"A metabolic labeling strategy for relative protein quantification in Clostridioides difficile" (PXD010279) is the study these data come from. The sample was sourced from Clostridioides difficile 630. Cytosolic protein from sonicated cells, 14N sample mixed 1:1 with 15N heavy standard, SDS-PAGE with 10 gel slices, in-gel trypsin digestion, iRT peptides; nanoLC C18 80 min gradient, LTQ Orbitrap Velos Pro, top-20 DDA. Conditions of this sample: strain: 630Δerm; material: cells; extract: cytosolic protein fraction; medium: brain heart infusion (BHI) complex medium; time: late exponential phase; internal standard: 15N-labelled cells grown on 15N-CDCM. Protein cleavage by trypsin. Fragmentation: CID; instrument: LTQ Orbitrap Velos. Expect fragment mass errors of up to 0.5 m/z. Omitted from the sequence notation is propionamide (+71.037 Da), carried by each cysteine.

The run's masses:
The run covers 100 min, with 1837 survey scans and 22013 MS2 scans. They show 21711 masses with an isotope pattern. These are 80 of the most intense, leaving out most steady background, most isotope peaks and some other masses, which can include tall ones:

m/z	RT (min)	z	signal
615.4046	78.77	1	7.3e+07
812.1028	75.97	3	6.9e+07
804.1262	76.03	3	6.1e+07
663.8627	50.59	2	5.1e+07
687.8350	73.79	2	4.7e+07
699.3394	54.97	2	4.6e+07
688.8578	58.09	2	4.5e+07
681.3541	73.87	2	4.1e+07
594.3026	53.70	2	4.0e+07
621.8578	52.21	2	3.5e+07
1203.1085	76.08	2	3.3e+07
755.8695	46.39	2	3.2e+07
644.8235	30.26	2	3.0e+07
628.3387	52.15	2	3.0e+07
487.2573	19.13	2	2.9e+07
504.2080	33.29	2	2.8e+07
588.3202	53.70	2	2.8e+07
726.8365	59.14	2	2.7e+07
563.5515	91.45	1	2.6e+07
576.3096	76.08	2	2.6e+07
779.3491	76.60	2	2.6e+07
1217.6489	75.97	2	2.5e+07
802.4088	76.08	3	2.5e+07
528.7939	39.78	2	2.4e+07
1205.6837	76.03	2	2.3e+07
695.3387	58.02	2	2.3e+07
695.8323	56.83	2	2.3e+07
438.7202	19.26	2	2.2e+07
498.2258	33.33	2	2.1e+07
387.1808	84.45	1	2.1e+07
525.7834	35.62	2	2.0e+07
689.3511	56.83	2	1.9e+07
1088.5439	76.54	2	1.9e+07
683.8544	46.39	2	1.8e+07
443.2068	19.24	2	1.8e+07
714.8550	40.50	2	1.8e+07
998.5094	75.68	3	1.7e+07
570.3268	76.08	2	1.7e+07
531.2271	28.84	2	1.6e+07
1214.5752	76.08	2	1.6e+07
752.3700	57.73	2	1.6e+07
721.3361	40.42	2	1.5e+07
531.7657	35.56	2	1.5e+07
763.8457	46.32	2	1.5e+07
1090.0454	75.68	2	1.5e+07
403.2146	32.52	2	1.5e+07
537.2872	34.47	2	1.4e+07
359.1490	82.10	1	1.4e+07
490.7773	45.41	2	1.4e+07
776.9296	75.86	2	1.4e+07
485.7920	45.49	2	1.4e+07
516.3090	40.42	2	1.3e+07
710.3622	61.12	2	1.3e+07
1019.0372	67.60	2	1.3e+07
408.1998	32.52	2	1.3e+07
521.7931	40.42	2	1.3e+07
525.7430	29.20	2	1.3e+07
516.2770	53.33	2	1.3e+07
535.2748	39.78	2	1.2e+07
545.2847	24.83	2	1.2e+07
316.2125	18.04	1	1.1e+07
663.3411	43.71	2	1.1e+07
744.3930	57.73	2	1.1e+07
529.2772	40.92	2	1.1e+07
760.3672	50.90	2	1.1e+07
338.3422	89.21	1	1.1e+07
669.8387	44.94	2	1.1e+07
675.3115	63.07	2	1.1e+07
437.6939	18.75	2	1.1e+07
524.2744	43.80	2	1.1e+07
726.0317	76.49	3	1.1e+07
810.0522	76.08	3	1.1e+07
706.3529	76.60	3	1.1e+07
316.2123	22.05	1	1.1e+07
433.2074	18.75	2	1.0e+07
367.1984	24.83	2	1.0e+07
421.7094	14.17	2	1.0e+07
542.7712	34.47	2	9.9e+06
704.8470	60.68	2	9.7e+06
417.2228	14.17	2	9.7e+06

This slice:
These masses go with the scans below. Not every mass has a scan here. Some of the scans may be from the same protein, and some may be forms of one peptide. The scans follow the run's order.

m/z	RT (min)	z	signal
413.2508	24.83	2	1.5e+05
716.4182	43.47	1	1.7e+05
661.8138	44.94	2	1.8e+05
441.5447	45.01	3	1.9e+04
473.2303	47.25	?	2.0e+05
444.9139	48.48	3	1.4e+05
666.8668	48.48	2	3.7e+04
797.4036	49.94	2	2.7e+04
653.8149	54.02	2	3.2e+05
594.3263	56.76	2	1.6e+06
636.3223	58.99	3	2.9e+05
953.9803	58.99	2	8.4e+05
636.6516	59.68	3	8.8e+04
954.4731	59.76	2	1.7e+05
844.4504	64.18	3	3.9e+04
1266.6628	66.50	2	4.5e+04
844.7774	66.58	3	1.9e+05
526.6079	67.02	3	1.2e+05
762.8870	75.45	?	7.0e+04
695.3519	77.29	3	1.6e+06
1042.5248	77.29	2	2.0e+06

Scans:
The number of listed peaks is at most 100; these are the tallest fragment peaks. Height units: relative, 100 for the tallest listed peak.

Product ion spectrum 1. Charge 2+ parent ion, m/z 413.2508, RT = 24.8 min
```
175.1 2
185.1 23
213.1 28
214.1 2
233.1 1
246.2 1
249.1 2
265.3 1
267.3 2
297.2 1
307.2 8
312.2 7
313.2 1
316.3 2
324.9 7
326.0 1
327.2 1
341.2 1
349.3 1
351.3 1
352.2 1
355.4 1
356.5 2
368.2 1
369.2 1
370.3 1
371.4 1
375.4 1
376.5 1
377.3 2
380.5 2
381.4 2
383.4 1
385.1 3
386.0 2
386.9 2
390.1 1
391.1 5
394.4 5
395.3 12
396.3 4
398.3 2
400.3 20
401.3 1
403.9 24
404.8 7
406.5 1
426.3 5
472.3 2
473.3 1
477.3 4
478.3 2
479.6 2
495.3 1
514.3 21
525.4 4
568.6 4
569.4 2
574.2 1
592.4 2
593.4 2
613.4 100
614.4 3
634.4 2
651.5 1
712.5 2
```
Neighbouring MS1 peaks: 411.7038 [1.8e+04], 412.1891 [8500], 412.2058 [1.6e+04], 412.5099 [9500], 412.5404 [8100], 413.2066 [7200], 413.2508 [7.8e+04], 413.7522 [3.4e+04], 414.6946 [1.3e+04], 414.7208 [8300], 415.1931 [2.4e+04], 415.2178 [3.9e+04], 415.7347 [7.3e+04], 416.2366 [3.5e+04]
Fragment annotation:
400.3,y3
514.3,y4
613.4,y5
307.2,y5^2
712.5,y6
213.1,b2
312.2,b3
426.3,b4
185.1,a2
401.3,y3 M+1
614.4,y5 M+1
Rank 1: LVVNPQR [98%]
Source protein: Phenylalanine--tRNA ligase beta subunit (pheT, Q189P6)

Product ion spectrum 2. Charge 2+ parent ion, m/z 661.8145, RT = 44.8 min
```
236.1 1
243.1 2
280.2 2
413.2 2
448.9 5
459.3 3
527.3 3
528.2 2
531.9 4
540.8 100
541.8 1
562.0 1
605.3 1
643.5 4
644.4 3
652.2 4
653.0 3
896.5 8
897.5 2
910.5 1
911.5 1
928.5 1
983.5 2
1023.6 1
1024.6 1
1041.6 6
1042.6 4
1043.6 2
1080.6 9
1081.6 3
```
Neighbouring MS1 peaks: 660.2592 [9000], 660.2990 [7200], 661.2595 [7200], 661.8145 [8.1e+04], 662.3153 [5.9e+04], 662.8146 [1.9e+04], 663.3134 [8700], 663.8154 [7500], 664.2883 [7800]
Fragment annotation:
896.5,y6
448.9,y6^2
1080.6,y8
540.8,y8^2
531.9,y8-18^2
897.5,y6 M+1
1081.6,y8 M+1
Rank 1: IEPSPYWM[Oxidation]QR [90%]
Source protein: Phenylalanine--tRNA ligase beta subunit (pheT, Q189P6)

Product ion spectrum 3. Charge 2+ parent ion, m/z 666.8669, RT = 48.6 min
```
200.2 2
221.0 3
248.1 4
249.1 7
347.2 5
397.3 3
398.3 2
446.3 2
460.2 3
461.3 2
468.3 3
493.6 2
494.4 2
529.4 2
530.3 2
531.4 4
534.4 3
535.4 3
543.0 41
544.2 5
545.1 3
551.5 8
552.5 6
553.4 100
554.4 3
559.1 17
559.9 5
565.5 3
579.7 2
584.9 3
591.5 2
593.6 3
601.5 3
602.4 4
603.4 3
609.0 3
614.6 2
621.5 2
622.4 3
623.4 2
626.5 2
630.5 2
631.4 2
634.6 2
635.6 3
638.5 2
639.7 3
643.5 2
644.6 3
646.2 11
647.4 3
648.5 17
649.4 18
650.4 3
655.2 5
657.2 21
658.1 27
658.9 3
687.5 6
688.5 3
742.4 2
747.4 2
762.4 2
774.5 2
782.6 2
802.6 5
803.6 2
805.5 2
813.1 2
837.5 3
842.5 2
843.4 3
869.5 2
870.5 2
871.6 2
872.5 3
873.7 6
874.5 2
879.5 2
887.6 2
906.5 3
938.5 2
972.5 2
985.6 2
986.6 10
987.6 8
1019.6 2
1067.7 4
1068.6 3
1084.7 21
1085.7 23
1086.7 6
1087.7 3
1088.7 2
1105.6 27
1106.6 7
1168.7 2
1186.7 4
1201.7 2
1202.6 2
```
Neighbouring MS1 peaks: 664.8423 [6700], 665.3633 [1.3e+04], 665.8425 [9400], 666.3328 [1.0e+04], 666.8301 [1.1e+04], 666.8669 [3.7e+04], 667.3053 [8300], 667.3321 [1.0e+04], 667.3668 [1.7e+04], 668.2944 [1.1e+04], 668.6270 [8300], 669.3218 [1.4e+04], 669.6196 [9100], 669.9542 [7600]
Fragment annotation:
248.1,y2
347.2,y3
446.3,y4
559.1,y5
687.5,y6
802.6,y7
873.7,y8
1084.7,y10
543.0,y10^2
249.1,b2
460.2,b4
531.4,b5
646.2,b6
887.6,b8
986.6,b9
1085.7,b10
1186.7,b11
869.5,b8-18
1168.7,b11-18
658.1,p-18^2
688.5,y6 M+1
803.6,y7 M+1
874.5,y8 M+1
1086.7,b10 M+1
Rank 1: [Gln->pyro-Glu]-QHPNADKLVVTK [99%]
Source protein: Phenylalanine--tRNA ligase beta subunit (pheT, Q189P6)

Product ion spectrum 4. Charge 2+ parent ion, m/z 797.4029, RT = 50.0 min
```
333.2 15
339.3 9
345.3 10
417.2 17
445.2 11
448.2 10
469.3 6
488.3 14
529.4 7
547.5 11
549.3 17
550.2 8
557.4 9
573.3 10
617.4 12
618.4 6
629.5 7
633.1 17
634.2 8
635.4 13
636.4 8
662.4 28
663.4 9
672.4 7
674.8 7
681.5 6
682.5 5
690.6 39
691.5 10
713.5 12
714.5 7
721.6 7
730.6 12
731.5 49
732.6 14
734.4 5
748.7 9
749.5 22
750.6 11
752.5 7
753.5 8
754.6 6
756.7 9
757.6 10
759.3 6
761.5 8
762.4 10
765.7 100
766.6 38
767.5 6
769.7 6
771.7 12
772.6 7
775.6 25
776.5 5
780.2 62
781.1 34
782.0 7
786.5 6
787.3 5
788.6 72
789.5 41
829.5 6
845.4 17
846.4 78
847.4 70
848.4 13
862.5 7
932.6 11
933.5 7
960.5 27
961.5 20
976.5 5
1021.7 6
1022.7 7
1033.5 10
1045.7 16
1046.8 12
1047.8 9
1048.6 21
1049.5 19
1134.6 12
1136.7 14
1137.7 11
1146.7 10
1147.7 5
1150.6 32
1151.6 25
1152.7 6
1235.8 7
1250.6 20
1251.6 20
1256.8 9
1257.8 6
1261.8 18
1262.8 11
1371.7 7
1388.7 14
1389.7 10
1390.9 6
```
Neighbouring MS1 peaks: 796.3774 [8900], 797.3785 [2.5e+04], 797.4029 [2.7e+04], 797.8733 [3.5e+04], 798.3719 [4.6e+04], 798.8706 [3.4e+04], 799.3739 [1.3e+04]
Fragment annotation:
333.2,y3
448.2,y4
549.3,y5
662.4,y6
761.5,y7
1021.7,y9
1136.7,y10
633.1,y11^2
690.6,y12^2
573.3,b5
932.6,b8
1045.7,b9
1146.7,b10
1261.8,b11
788.6,p-18^2
550.2,y5 M+1
663.4,y6 M+1
933.5,b8 M+1
1046.8,b9 M+1
1137.7,y10 M+1
1147.7,b10 M+1
1262.8,b11 M+1
Rank 1: TLDKDM[Oxidation]LVITN[Deamidated]GEK [80%]
Source protein: Phenylalanine--tRNA ligase beta subunit (pheT, Q189P6), if the peptide is right

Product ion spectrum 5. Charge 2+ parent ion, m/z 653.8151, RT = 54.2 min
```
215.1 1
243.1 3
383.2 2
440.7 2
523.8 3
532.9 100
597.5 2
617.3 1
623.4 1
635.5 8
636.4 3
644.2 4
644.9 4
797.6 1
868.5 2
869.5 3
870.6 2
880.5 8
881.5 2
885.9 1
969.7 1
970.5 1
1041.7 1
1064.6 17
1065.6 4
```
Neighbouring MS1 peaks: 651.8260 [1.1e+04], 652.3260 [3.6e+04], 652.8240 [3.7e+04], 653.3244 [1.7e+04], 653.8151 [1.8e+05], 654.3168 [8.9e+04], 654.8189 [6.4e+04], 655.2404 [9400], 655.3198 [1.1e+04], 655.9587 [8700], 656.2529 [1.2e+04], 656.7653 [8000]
Compared with scan 2, this peptide measures about 16.00 Da lighter. Shifted by that mass, divided by the ion's charge: that scan's y6 to 880.5, y8 to 1064.6, y8^2 to 532.9.
Fragment annotation:
880.5,y6
1064.6,y8
532.9,y8^2
243.1,b2
523.8,y8-18^2
644.9,p-18^2
881.5,y6 M+1
1065.6,y8 M+1
Rank 1: IEPSPYWMQR [90%]
Source protein: Phenylalanine--tRNA ligase beta subunit (pheT, Q189P6)

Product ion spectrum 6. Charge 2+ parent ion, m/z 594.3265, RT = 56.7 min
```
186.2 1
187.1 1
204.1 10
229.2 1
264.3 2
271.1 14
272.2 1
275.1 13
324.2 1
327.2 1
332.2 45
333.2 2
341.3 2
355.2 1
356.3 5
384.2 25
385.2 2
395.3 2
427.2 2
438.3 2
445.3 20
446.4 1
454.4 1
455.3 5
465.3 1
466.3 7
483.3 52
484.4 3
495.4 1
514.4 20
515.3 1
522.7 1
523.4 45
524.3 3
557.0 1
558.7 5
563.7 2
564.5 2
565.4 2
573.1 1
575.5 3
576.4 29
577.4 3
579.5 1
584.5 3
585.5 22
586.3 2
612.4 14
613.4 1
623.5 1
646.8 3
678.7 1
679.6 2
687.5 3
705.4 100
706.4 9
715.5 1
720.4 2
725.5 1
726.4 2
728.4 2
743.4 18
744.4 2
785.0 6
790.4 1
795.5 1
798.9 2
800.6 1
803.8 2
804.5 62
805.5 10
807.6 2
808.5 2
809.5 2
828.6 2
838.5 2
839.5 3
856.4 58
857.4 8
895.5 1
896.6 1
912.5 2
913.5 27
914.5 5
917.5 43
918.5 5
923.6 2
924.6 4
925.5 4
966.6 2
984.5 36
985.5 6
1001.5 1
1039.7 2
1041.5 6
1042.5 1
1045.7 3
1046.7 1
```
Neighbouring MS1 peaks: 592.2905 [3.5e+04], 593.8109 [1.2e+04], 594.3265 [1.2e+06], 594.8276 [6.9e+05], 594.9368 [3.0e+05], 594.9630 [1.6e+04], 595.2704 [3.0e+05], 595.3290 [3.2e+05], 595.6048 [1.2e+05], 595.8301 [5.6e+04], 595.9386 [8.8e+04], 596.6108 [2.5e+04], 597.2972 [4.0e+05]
Fragment annotation:
204.1,y2
275.1,y3
332.2,y4
445.3,y5
576.4,y6
705.4,y7
804.5,y8
917.5,y9
523.4,y10^2
271.1,b3
384.2,b4
483.3,b5
612.4,b6
743.4,b7
856.4,b8
913.5,b9
984.5,b10
1041.5,b11
514.4,y10-18^2
466.3,b5-17
726.4,b7-17
839.5,b8-17
356.3,a4
455.3,a5
585.5,p-18^2
385.2,b4 M+1
446.4,y5 M+1
484.4,b5 M+1
577.4,y6 M+1
613.4,b6 M+1
706.4,y7 M+1
744.4,b7 M+1
805.5,y8 M+1
857.4,b8 M+1
914.5,b9 M+1
918.5,y9 M+1
985.5,b10 M+1
1042.5,b11 M+1
Rank 1: AAQLVEMLGAGK [99%]
Source protein: Phenylalanine--tRNA ligase beta subunit (pheT, Q189P6)

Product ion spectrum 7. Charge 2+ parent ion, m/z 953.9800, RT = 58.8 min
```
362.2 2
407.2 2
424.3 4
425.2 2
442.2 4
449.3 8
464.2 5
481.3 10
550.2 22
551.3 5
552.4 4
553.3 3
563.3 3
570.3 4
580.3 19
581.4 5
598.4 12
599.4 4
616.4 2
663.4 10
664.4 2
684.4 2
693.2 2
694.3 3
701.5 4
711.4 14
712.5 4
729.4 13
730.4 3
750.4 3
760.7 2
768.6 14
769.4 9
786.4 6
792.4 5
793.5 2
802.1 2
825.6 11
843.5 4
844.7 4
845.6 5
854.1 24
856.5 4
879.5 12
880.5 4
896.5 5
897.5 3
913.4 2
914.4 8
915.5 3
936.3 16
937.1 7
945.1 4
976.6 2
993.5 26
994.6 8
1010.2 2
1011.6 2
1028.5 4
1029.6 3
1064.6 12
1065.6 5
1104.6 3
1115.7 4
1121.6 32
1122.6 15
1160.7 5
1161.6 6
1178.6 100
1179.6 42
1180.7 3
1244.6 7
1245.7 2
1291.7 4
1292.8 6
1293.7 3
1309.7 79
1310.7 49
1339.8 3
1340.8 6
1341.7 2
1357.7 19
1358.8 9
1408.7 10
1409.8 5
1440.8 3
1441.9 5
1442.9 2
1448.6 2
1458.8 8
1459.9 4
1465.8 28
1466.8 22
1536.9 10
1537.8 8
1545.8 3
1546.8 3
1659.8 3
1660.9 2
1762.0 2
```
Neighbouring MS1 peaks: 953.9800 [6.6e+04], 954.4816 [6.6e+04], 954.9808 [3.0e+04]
Fragment annotation:
362.2,y3
449.3,y4
550.2,y5
663.4,y6
792.4,y7
879.5,y8
993.5,y9
1064.6,y10
1121.6,y11
1178.6,y12
1309.7,y13
1408.7,y14
1465.8,y15
1536.9,y16
854.1,y18^2
442.2,b5
598.4,b7
729.4,b8
786.4,b9
843.5,b10
914.4,b11
1028.5,b12
1115.7,b13
1244.6,b14
1357.7,b15
1458.8,b16
1545.8,b17
1659.8,b18
976.6,y9-17
1104.6,y11-17
1161.6,y12-17
1448.6,y15-17
424.3,b5-18
481.3,b6-18
580.3,b7-18
711.4,b8-18
896.5,b11-18
1011.6,b12-17
1339.8,b15-18
1340.8,b15-17
1440.8,b16-18
570.3,a7
701.5,a8
825.6,y17^2 or b10-18
945.1,p-18^2
551.3,y5 M+1
581.4,b7-18 M+1
599.4,b7 M+1
664.4,y6 M+1
712.5,b8-18 M+1
730.4,b8 M+1
793.5,y7 M+1
880.5,y8 M+1
897.5,b11-18 M+1
915.5,b11 M+1
994.6,y9 M+1
1029.6,b12 M+1
1065.6,y10 M+1
1122.6,y11 M+1
1179.6,y12 M+1
1245.7,b14 M+1
1310.7,y13 M+1
1341.7,b15-17 M+1
1358.8,b15 M+1
1409.8,y14 M+1
1459.9,b16 M+1
1466.8,y15 M+1
1537.8,y16 M+1
1546.8,b17 M+1
1660.9,b18 M+1
Rank 1: SLGLAGVMGGANSEITSNTK [99%]
Source protein: Phenylalanine--tRNA ligase beta subunit (pheT, Q189P6)

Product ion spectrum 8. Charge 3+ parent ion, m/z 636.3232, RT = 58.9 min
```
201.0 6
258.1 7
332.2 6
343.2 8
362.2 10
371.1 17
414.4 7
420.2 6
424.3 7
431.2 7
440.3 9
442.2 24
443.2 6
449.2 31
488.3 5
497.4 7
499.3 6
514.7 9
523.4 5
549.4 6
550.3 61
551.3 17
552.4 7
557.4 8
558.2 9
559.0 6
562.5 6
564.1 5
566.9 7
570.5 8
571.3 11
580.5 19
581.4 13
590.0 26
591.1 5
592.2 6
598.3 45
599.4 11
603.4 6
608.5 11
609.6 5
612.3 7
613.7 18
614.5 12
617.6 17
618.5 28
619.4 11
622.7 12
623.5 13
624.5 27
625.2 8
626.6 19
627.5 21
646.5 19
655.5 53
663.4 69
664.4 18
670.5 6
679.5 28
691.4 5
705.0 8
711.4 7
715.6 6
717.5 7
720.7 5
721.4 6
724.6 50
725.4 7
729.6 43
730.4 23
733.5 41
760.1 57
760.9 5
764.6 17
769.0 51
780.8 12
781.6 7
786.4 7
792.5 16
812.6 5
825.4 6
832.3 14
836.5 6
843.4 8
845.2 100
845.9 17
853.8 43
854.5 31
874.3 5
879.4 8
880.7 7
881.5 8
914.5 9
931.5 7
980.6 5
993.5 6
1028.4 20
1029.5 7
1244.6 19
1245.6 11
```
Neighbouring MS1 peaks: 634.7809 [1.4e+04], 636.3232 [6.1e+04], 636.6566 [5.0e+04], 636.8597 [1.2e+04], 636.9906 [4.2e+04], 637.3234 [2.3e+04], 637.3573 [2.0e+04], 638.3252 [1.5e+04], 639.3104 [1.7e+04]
Same neutral mass as scan 7, in a different charge state and at about the same time. Shared peaks include scan 7's y3, y4, y5, y6, y7, y8, y9 and y18^2.
Fragment annotation:
362.2,y3
449.2,y4
550.3,y5
663.4,y6
332.2,y6^2
792.5,y7
879.4,y8
440.3,y8^2
993.5,y9
590.0,y12^2
655.5,y13^2
705.0,y14^2
733.5,y15^2
769.0,y16^2
853.8,y18^2
201.0,b2
258.1,b3
371.1,b4
442.2,b5
499.3,b6
598.3,b7
786.4,b9
843.4,b10
914.5,b11
1028.4,b12
514.7,b12^2
558.2,b13^2
1244.6,b14
622.7,b14^2
679.5,b15^2
729.6,b16^2
431.2,y4-18
424.3,b5-18
711.4,b8-18
343.2,a4
443.2,b5 M+1
551.3,y5 M+1
599.4,b7 M+1
664.4,y6 M+1
1029.5,b12 M+1
1245.6,b14 M+1
Rank 1: SLGLAGVMGGANSEITSNTK [99%]
Source protein: Phenylalanine--tRNA ligase beta subunit (pheT, Q189P6)

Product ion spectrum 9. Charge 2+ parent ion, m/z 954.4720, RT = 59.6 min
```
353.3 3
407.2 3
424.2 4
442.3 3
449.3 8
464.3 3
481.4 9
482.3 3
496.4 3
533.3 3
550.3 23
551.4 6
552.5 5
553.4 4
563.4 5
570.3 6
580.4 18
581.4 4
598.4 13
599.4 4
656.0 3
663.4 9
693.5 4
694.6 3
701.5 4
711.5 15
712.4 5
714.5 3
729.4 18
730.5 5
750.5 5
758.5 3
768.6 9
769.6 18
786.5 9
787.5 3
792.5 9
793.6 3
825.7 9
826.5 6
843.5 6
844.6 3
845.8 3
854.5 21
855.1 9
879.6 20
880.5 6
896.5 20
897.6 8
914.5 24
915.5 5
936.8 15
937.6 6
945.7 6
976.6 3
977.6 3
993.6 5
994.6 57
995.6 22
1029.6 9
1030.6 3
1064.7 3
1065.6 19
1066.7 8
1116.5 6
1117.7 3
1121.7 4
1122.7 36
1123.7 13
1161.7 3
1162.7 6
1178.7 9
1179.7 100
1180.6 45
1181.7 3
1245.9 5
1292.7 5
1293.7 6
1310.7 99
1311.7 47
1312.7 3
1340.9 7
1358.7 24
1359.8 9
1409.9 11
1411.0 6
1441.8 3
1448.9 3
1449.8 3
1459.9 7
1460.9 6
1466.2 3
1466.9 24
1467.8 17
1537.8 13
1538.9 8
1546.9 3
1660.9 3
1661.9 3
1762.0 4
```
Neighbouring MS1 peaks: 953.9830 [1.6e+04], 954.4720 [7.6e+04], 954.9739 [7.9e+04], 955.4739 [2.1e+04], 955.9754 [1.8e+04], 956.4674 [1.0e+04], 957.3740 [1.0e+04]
Against scan 8, this peptide measures about 0.98 Da heavier. The peaks in common include scan 8's b9, b10, b11, y4, y5, y6, y7 and y8.
Fragment annotation:
449.3,y4
550.3,y5
663.4,y6
792.5,y7
879.6,y8
994.6,y9
1065.6,y10
1122.7,y11
1179.7,y12
1310.7,y13
656.0,y13^2
1409.9,y14
1466.9,y15
1537.8,y16
769.6,y16^2
854.5,y18^2
442.3,b5
598.4,b7
729.4,b8
786.5,b9
843.5,b10
914.5,b11
1029.6,b12
1116.5,b13
1358.7,b15
1459.9,b16
1546.9,b17
1660.9,b18
1762.0,b19
976.6,y9-18
1161.7,y12-18
1292.7,y13-18
1293.7,y13-17
1449.8,y15-17
353.3,b4-18
481.4,b6-18
580.4,b7-18
711.5,b8-18
768.6,b9-18
896.5,b11-18
1340.9,b15-18
1441.8,b16-18
701.5,a8
758.5,a9
945.7,p-18^2
482.3,b6-18 M+1
551.4,y5 M+1
581.4,b7-18 M+1
599.4,b7 M+1
730.5,b8 M+1
787.5,b9 M+1
793.6,y7 M+1
844.6,b10 M+1
880.5,y8 M+1
897.6,b11-18 M+1
915.5,b11 M+1
995.6,y9 M+1
1030.6,b12 M+1
1066.7,y10 M+1
1123.7,y11 M+1
1180.6,y12 M+1
1311.7,y13 M+1
1359.8,b15 M+1
1411.0,y14 M+1
1460.9,b16 M+1
1467.8,y15 M+1
1538.9,y16 M+1
1661.9,b18 M+1
Rank 1: SLGLAGVMGGAN[Deamidated]SEITSNTK [99%]
Source protein: Phenylalanine--tRNA ligase beta subunit (pheT, Q189P6)

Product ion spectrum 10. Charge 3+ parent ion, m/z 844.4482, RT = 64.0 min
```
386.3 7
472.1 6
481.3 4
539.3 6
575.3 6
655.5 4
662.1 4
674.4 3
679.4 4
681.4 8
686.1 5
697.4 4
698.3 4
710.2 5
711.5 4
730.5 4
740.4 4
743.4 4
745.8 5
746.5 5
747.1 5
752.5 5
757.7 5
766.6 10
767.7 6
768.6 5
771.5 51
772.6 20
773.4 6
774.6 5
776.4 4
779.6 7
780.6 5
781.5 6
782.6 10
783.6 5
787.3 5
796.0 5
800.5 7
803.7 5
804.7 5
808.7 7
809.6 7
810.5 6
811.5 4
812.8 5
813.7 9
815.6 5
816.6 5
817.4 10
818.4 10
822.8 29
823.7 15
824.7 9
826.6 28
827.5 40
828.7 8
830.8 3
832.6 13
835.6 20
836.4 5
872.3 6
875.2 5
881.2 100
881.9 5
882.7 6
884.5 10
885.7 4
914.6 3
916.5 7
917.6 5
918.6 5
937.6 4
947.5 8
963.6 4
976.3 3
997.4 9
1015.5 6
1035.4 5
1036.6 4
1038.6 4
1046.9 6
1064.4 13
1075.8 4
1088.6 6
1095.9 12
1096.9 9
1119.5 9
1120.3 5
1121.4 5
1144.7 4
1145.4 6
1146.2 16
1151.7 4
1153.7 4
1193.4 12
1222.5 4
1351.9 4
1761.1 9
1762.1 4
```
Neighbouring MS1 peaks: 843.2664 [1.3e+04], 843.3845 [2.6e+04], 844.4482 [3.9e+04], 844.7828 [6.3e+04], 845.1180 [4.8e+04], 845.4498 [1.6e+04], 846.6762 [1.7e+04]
Fragment annotation:
575.3,y6
674.4,y7
771.5,y8
884.5,y9
882.7,y17^2
997.4,y20^2
539.3,b5
697.4,b7
1761.1,b17
881.2,b17^2
1064.4,b21^2
1193.4,b24^2
1144.7,y11-18
772.6,y8 M+1
885.7,y9 M+1
1762.1,b17 M+1
Rank 1: VVQIVTGATNISEGDYIPVAVNGSK [90%]
Source protein: Phenylalanine--tRNA ligase beta subunit (pheT, Q189P6)

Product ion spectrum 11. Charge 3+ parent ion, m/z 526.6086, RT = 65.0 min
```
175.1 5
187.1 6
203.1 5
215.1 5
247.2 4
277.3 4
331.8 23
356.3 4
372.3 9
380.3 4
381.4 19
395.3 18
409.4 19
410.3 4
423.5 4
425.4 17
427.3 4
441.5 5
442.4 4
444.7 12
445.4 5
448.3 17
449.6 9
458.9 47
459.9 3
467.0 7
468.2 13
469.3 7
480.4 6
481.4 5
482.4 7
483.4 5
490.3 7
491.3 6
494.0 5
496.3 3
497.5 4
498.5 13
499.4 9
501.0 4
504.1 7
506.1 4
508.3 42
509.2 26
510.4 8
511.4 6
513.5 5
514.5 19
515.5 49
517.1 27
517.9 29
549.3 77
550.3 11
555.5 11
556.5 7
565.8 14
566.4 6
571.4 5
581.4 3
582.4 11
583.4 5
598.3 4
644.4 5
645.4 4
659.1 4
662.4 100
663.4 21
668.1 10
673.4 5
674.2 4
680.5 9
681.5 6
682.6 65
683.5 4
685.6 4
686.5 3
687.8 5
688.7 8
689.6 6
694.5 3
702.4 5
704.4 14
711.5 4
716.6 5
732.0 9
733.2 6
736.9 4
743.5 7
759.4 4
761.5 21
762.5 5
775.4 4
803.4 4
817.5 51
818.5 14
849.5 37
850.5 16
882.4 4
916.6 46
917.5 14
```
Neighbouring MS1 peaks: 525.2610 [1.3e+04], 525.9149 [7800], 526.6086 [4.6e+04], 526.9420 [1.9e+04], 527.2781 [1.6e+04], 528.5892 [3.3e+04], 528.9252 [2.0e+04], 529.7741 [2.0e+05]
Fragment annotation:
448.3,y4
549.3,y5
662.4,y6
331.8,y6^2
761.5,y7
381.4,y7^2
682.6,y12^2
215.1,b2
704.4,b6
817.5,b7
409.4,b7^2
916.6,b8
458.9,b8^2
515.5,b9^2
565.8,b10^2
644.4,y6-18
372.3,y7-18^2
550.3,y5 M+1
663.4,y6 M+1
762.5,y7 M+1
818.5,b7 M+1
917.5,b8 M+1
Rank 1: TLDKDMLVITN[Deamidated]GEK [95%]
Source protein: Phenylalanine--tRNA ligase beta subunit (pheT, Q189P6)

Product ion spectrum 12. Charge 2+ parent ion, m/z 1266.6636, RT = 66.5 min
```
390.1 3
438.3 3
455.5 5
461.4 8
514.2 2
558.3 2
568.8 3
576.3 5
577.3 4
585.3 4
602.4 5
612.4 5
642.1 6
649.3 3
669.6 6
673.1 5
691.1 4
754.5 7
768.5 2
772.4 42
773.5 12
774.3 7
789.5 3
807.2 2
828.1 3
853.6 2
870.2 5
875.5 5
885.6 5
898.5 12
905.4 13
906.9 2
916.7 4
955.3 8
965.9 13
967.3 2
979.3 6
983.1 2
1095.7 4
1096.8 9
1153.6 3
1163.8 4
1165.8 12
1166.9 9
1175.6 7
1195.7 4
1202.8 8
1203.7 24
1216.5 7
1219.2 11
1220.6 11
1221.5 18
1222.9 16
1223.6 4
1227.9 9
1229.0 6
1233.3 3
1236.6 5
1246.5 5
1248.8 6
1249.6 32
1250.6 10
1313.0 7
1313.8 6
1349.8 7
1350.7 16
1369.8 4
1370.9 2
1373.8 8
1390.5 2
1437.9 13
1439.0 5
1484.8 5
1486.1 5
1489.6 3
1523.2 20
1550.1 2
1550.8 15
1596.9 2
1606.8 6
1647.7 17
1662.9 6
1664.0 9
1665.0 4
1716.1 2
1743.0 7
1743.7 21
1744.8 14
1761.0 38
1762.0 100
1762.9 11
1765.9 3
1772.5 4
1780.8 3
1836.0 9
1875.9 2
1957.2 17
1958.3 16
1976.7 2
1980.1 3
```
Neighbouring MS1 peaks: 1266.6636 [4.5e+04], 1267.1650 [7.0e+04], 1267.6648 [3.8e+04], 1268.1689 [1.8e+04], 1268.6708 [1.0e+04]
Fragment annotation:
576.3,y6
772.4,y8
885.6,y9
1163.8,y11
1220.6,y12
1349.8,y13
1664.0,y16
1836.0,y18
768.5,b8
1096.8,b11
1369.8,b14
1484.8,b15
1647.7,b16
1761.0,b17
1957.2,b19
558.3,y6-18
754.5,y8-18
1203.7,y12-17
1875.9,y19-17
1165.8,b12-18
1743.0,b17-18
1743.7,b17-17
612.4,a6
669.6,a7
773.5,y8 M+1
1166.9,b12-18 M+1
1370.9,b14 M+1
1665.0,y16 M+1
1744.8,b17-17 M+1
1958.3,b19 M+1
Rank 1: VVQIVTGATNISEGDYIPVAVN[Deamidated]GSK [45%]
Source protein: Phenylalanine--tRNA ligase beta subunit (pheT, Q189P6), if the peptide is right

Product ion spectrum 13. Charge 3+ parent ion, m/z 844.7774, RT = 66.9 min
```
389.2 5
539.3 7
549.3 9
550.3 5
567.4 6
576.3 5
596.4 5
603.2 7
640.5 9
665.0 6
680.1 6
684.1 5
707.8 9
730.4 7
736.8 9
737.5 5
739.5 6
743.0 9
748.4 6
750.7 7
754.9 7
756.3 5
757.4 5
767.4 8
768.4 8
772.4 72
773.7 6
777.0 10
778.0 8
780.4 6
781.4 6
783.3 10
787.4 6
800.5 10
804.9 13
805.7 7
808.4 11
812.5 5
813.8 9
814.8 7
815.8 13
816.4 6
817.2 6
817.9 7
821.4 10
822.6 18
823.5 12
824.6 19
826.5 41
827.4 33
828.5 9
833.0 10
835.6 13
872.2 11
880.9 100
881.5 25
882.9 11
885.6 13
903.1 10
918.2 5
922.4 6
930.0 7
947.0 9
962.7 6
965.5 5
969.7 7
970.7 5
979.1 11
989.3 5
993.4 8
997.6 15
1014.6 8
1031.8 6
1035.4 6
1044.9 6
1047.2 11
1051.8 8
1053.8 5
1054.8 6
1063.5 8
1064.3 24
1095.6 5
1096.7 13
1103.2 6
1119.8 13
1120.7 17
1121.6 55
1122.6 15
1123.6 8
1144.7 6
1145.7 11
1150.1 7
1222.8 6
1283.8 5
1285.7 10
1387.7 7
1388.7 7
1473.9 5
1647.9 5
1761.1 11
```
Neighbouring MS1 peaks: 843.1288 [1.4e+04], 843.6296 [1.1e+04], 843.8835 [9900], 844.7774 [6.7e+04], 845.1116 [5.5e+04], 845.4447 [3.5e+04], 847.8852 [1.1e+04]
Relative to scan 10, the neutral mass is about 0.99 Da heavier. Shared peaks include scan 10's b5, b17, b17^2, b21^2, y17^2 and y20^2.
Fragment annotation:
576.3,y6
772.4,y8
885.6,y9
882.9,y17^2
947.0,y19^2
997.6,y20^2
1047.2,y21^2
539.3,b5
640.5,b6
1096.7,b11
743.0,b15^2
1647.9,b16
824.6,b16^2
1761.1,b17
880.9,b17^2
979.1,b19^2
1014.6,b20^2
1064.3,b21^2
1121.6,b22^2
1145.7,y11-18
965.5,b10-18
815.8,b16-18^2
872.2,b17-18^2
Rank 1: VVQIVTGATNISEGDYIPVAVN[Deamidated]GSK [85%]
Source protein: Phenylalanine--tRNA ligase beta subunit (pheT, Q189P6)

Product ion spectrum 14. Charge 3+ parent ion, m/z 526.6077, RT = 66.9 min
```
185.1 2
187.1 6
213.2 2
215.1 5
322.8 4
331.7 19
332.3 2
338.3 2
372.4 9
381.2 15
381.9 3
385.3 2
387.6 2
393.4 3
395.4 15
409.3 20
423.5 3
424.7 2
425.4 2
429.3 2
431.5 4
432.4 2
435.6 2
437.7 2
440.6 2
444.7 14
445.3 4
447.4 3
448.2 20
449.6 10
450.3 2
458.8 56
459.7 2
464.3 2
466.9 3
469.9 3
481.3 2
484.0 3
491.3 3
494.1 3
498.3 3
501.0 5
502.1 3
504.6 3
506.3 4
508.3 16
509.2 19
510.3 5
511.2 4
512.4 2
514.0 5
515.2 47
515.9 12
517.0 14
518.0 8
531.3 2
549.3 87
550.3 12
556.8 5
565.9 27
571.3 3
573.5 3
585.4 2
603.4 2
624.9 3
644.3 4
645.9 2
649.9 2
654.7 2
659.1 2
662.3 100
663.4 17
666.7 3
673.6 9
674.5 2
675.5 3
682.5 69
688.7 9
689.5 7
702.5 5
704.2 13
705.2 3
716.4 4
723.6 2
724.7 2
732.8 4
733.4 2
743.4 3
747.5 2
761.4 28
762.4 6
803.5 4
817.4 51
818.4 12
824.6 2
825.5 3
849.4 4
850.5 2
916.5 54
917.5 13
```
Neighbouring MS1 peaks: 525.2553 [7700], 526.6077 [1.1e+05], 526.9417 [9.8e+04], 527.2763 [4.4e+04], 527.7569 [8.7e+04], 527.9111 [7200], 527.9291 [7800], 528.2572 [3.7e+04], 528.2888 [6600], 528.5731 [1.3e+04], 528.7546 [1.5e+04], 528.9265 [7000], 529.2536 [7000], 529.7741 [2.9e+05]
The same precursor as scan 11, but 2 min later. Recurring here: that scan's b10^2, y4, y5, y6, y6^2, y7, y7^2 and y12^2.
Fragment annotation:
448.2,y4
549.3,y5
662.3,y6
331.7,y6^2
761.4,y7
381.2,y7^2
682.5,y12^2
215.1,b2
704.2,b6
817.4,b7
409.3,b7^2
916.5,b8
458.8,b8^2
515.2,b9^2
565.9,b10^2
644.3,y6-18
372.4,y7-18^2
187.1,a2
550.3,y5 M+1
663.4,y6 M+1
705.2,b6 M+1
762.4,y7 M+1
818.4,b7 M+1
917.5,b8 M+1
Rank 1: TLDKDMLVITN[Deamidated]GEK [95%]
Source protein: Phenylalanine--tRNA ligase beta subunit (pheT, Q189P6)

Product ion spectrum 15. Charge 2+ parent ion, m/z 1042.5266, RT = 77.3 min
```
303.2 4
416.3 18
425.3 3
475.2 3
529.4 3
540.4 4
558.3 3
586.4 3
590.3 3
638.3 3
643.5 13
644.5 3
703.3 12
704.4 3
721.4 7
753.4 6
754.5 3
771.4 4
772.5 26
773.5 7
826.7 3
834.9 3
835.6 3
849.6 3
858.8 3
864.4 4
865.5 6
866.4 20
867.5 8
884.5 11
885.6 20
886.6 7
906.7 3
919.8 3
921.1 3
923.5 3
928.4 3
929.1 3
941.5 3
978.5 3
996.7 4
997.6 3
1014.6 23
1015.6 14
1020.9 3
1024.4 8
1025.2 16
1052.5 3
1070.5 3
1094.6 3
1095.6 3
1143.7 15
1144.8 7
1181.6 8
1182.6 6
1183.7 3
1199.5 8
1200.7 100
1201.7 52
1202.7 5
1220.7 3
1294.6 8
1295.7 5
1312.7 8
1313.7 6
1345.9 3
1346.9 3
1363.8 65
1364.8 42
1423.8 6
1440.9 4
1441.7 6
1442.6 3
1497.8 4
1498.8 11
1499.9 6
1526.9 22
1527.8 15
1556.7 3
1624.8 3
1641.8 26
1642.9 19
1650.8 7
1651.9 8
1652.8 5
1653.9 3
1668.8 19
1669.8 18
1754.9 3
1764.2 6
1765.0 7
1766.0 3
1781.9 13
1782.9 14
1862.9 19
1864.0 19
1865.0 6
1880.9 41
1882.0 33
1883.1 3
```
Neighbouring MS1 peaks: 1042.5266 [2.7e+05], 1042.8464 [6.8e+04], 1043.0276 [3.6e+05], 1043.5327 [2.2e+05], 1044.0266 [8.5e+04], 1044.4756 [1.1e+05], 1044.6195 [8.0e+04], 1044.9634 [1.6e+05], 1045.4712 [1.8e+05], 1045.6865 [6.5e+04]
Fragment annotation:
303.2,y3
416.3,y4
529.4,y5
643.5,y6
772.5,y7
885.6,y8
1014.6,y9
1143.7,y10
1200.7,y11
1363.8,y12
1526.9,y13
1641.8,y14
1754.9,y15
558.3,b5
721.4,b6
884.5,b7
941.5,b8
1070.5,b9
1199.5,b10
1312.7,b11
1441.7,b12
1668.8,b14
1781.9,b15
1880.9,b16
996.7,y9-18
1624.8,y14-17
425.3,b4-18
540.4,b5-18
703.3,b6-18
866.4,b7-18
923.5,b8-18
1052.5,b9-18
1181.6,b10-18
1294.6,b11-18
1423.8,b12-18
1650.8,b14-18
1862.9,b16-18
644.5,y6 M+1
704.4,b6-18 M+1
773.5,y7 M+1
886.6,y8 M+1
1015.6,y9 M+1
1144.8,y10 M+1
1201.7,y11 M+1
1295.7,b11-18 M+1
1313.7,b11 M+1
1364.8,y12 M+1
1442.6,b12 M+1
1527.8,y13 M+1
1642.9,y14 M+1
1669.8,b14 M+1
1782.9,b15 M+1
1882.0,b16 M+1
Rank 1: VETIDYYGEEIENILVGK [99%]
Source protein: Phenylalanine--tRNA ligase beta subunit (pheT, Q189P6)

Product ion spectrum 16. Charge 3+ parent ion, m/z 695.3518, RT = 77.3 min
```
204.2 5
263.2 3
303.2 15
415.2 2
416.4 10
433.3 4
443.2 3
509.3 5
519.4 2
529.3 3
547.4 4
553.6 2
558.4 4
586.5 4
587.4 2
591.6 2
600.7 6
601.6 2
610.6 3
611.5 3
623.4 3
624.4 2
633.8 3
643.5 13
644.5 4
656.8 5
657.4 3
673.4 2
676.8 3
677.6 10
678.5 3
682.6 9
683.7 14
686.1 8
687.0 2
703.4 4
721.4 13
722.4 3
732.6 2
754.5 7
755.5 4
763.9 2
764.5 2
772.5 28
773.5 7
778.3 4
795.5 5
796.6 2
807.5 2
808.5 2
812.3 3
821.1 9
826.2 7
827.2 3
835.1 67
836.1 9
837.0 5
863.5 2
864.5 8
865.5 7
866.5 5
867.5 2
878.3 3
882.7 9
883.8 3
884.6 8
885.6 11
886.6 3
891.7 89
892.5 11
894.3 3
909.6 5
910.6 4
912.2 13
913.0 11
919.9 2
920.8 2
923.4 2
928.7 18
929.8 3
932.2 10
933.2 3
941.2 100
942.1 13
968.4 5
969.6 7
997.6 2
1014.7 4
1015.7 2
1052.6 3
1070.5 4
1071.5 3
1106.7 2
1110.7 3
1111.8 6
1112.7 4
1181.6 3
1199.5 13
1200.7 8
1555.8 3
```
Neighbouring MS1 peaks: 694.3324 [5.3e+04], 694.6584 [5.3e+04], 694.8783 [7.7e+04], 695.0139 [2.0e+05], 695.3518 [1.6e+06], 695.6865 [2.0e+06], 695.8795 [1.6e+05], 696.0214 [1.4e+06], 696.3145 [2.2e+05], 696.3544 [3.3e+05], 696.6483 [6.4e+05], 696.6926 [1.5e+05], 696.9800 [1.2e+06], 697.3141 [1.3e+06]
The same neutral mass as scan 15, at another charge and at about the same time. The peaks in common include scan 15's b9, b10, y3, y4, y6, y7, y8 and y9.
Fragment annotation:
204.2,y2
303.2,y3
416.4,y4
643.5,y6
772.5,y7
885.6,y8
1014.7,y9
682.6,y12^2
763.9,y13^2
928.7,y16^2
558.4,b5
884.6,b7
1070.5,b9
1199.5,b10
1555.8,b13
778.3,b13^2
835.1,b14^2
891.7,b15^2
941.2,b16^2
969.6,b17^2
754.5,y7-18
997.6,y9-17
703.4,b6-18
923.4,b8-18
882.7,b15-18^2
932.2,b16-18^2
721.4,b6 or b12^2
644.5,y6 M+1
755.5,y7-18 M+1
773.5,y7 M+1
886.6,y8 M+1
1015.7,y9 M+1
1071.5,b9 M+1
Rank 1: VETIDYYGEEIENILVGK [99%]
Source protein: Phenylalanine--tRNA ligase beta subunit (pheT, Q189P6)

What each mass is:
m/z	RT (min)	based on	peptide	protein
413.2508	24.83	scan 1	LVVNPQR	pheT
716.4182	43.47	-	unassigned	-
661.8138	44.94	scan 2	IEPSPYWM[Oxidation]QR	pheT
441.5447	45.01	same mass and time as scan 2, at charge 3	IEPSPYWM[Oxidation]QR	pheT
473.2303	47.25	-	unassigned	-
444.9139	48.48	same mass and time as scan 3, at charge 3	[Gln->pyro-Glu]-QHPNADKLVVTK	pheT
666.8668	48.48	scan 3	[Gln->pyro-Glu]-QHPNADKLVVTK	pheT
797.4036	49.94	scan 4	TLDKDM[Oxidation]LVITN[Deamidated]GEK (uncertain)	pheT, if the peptide is right
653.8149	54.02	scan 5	IEPSPYWMQR	pheT
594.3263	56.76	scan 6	AAQLVEMLGAGK	pheT
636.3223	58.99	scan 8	SLGLAGVMGGANSEITSNTK	pheT
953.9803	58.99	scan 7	SLGLAGVMGGANSEITSNTK	pheT
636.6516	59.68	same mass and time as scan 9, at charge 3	SLGLAGVMGGAN[Deamidated]SEITSNTK	pheT
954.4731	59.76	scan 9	SLGLAGVMGGAN[Deamidated]SEITSNTK	pheT
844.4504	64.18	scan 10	VVQIVTGATNISEGDYIPVAVNGSK	pheT
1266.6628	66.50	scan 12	VVQIVTGATNISEGDYIPVAVN[Deamidated]GSK (only a guess)	pheT, if the peptide is right
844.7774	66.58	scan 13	VVQIVTGATNISEGDYIPVAVN[Deamidated]GSK	pheT
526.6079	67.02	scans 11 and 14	TLDKDMLVITN[Deamidated]GEK	pheT
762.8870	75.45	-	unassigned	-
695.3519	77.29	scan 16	VETIDYYGEEIENILVGK	pheT
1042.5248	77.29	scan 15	VETIDYYGEEIENILVGK	pheT

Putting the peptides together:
- Scans 1, 2, 3, 5, 6, 7, 8, 9, 10, 11, 13, 14, 15 and 16: 8 peptides of Phenylalanine--tRNA ligase beta subunit (pheT, Q189P6). These scans cover residues 32-49, 55-66, 73-97, 233-242, 303-336, 383-394 and 412-418 of its 797 residues. Scans 4 and 12 may belong here too.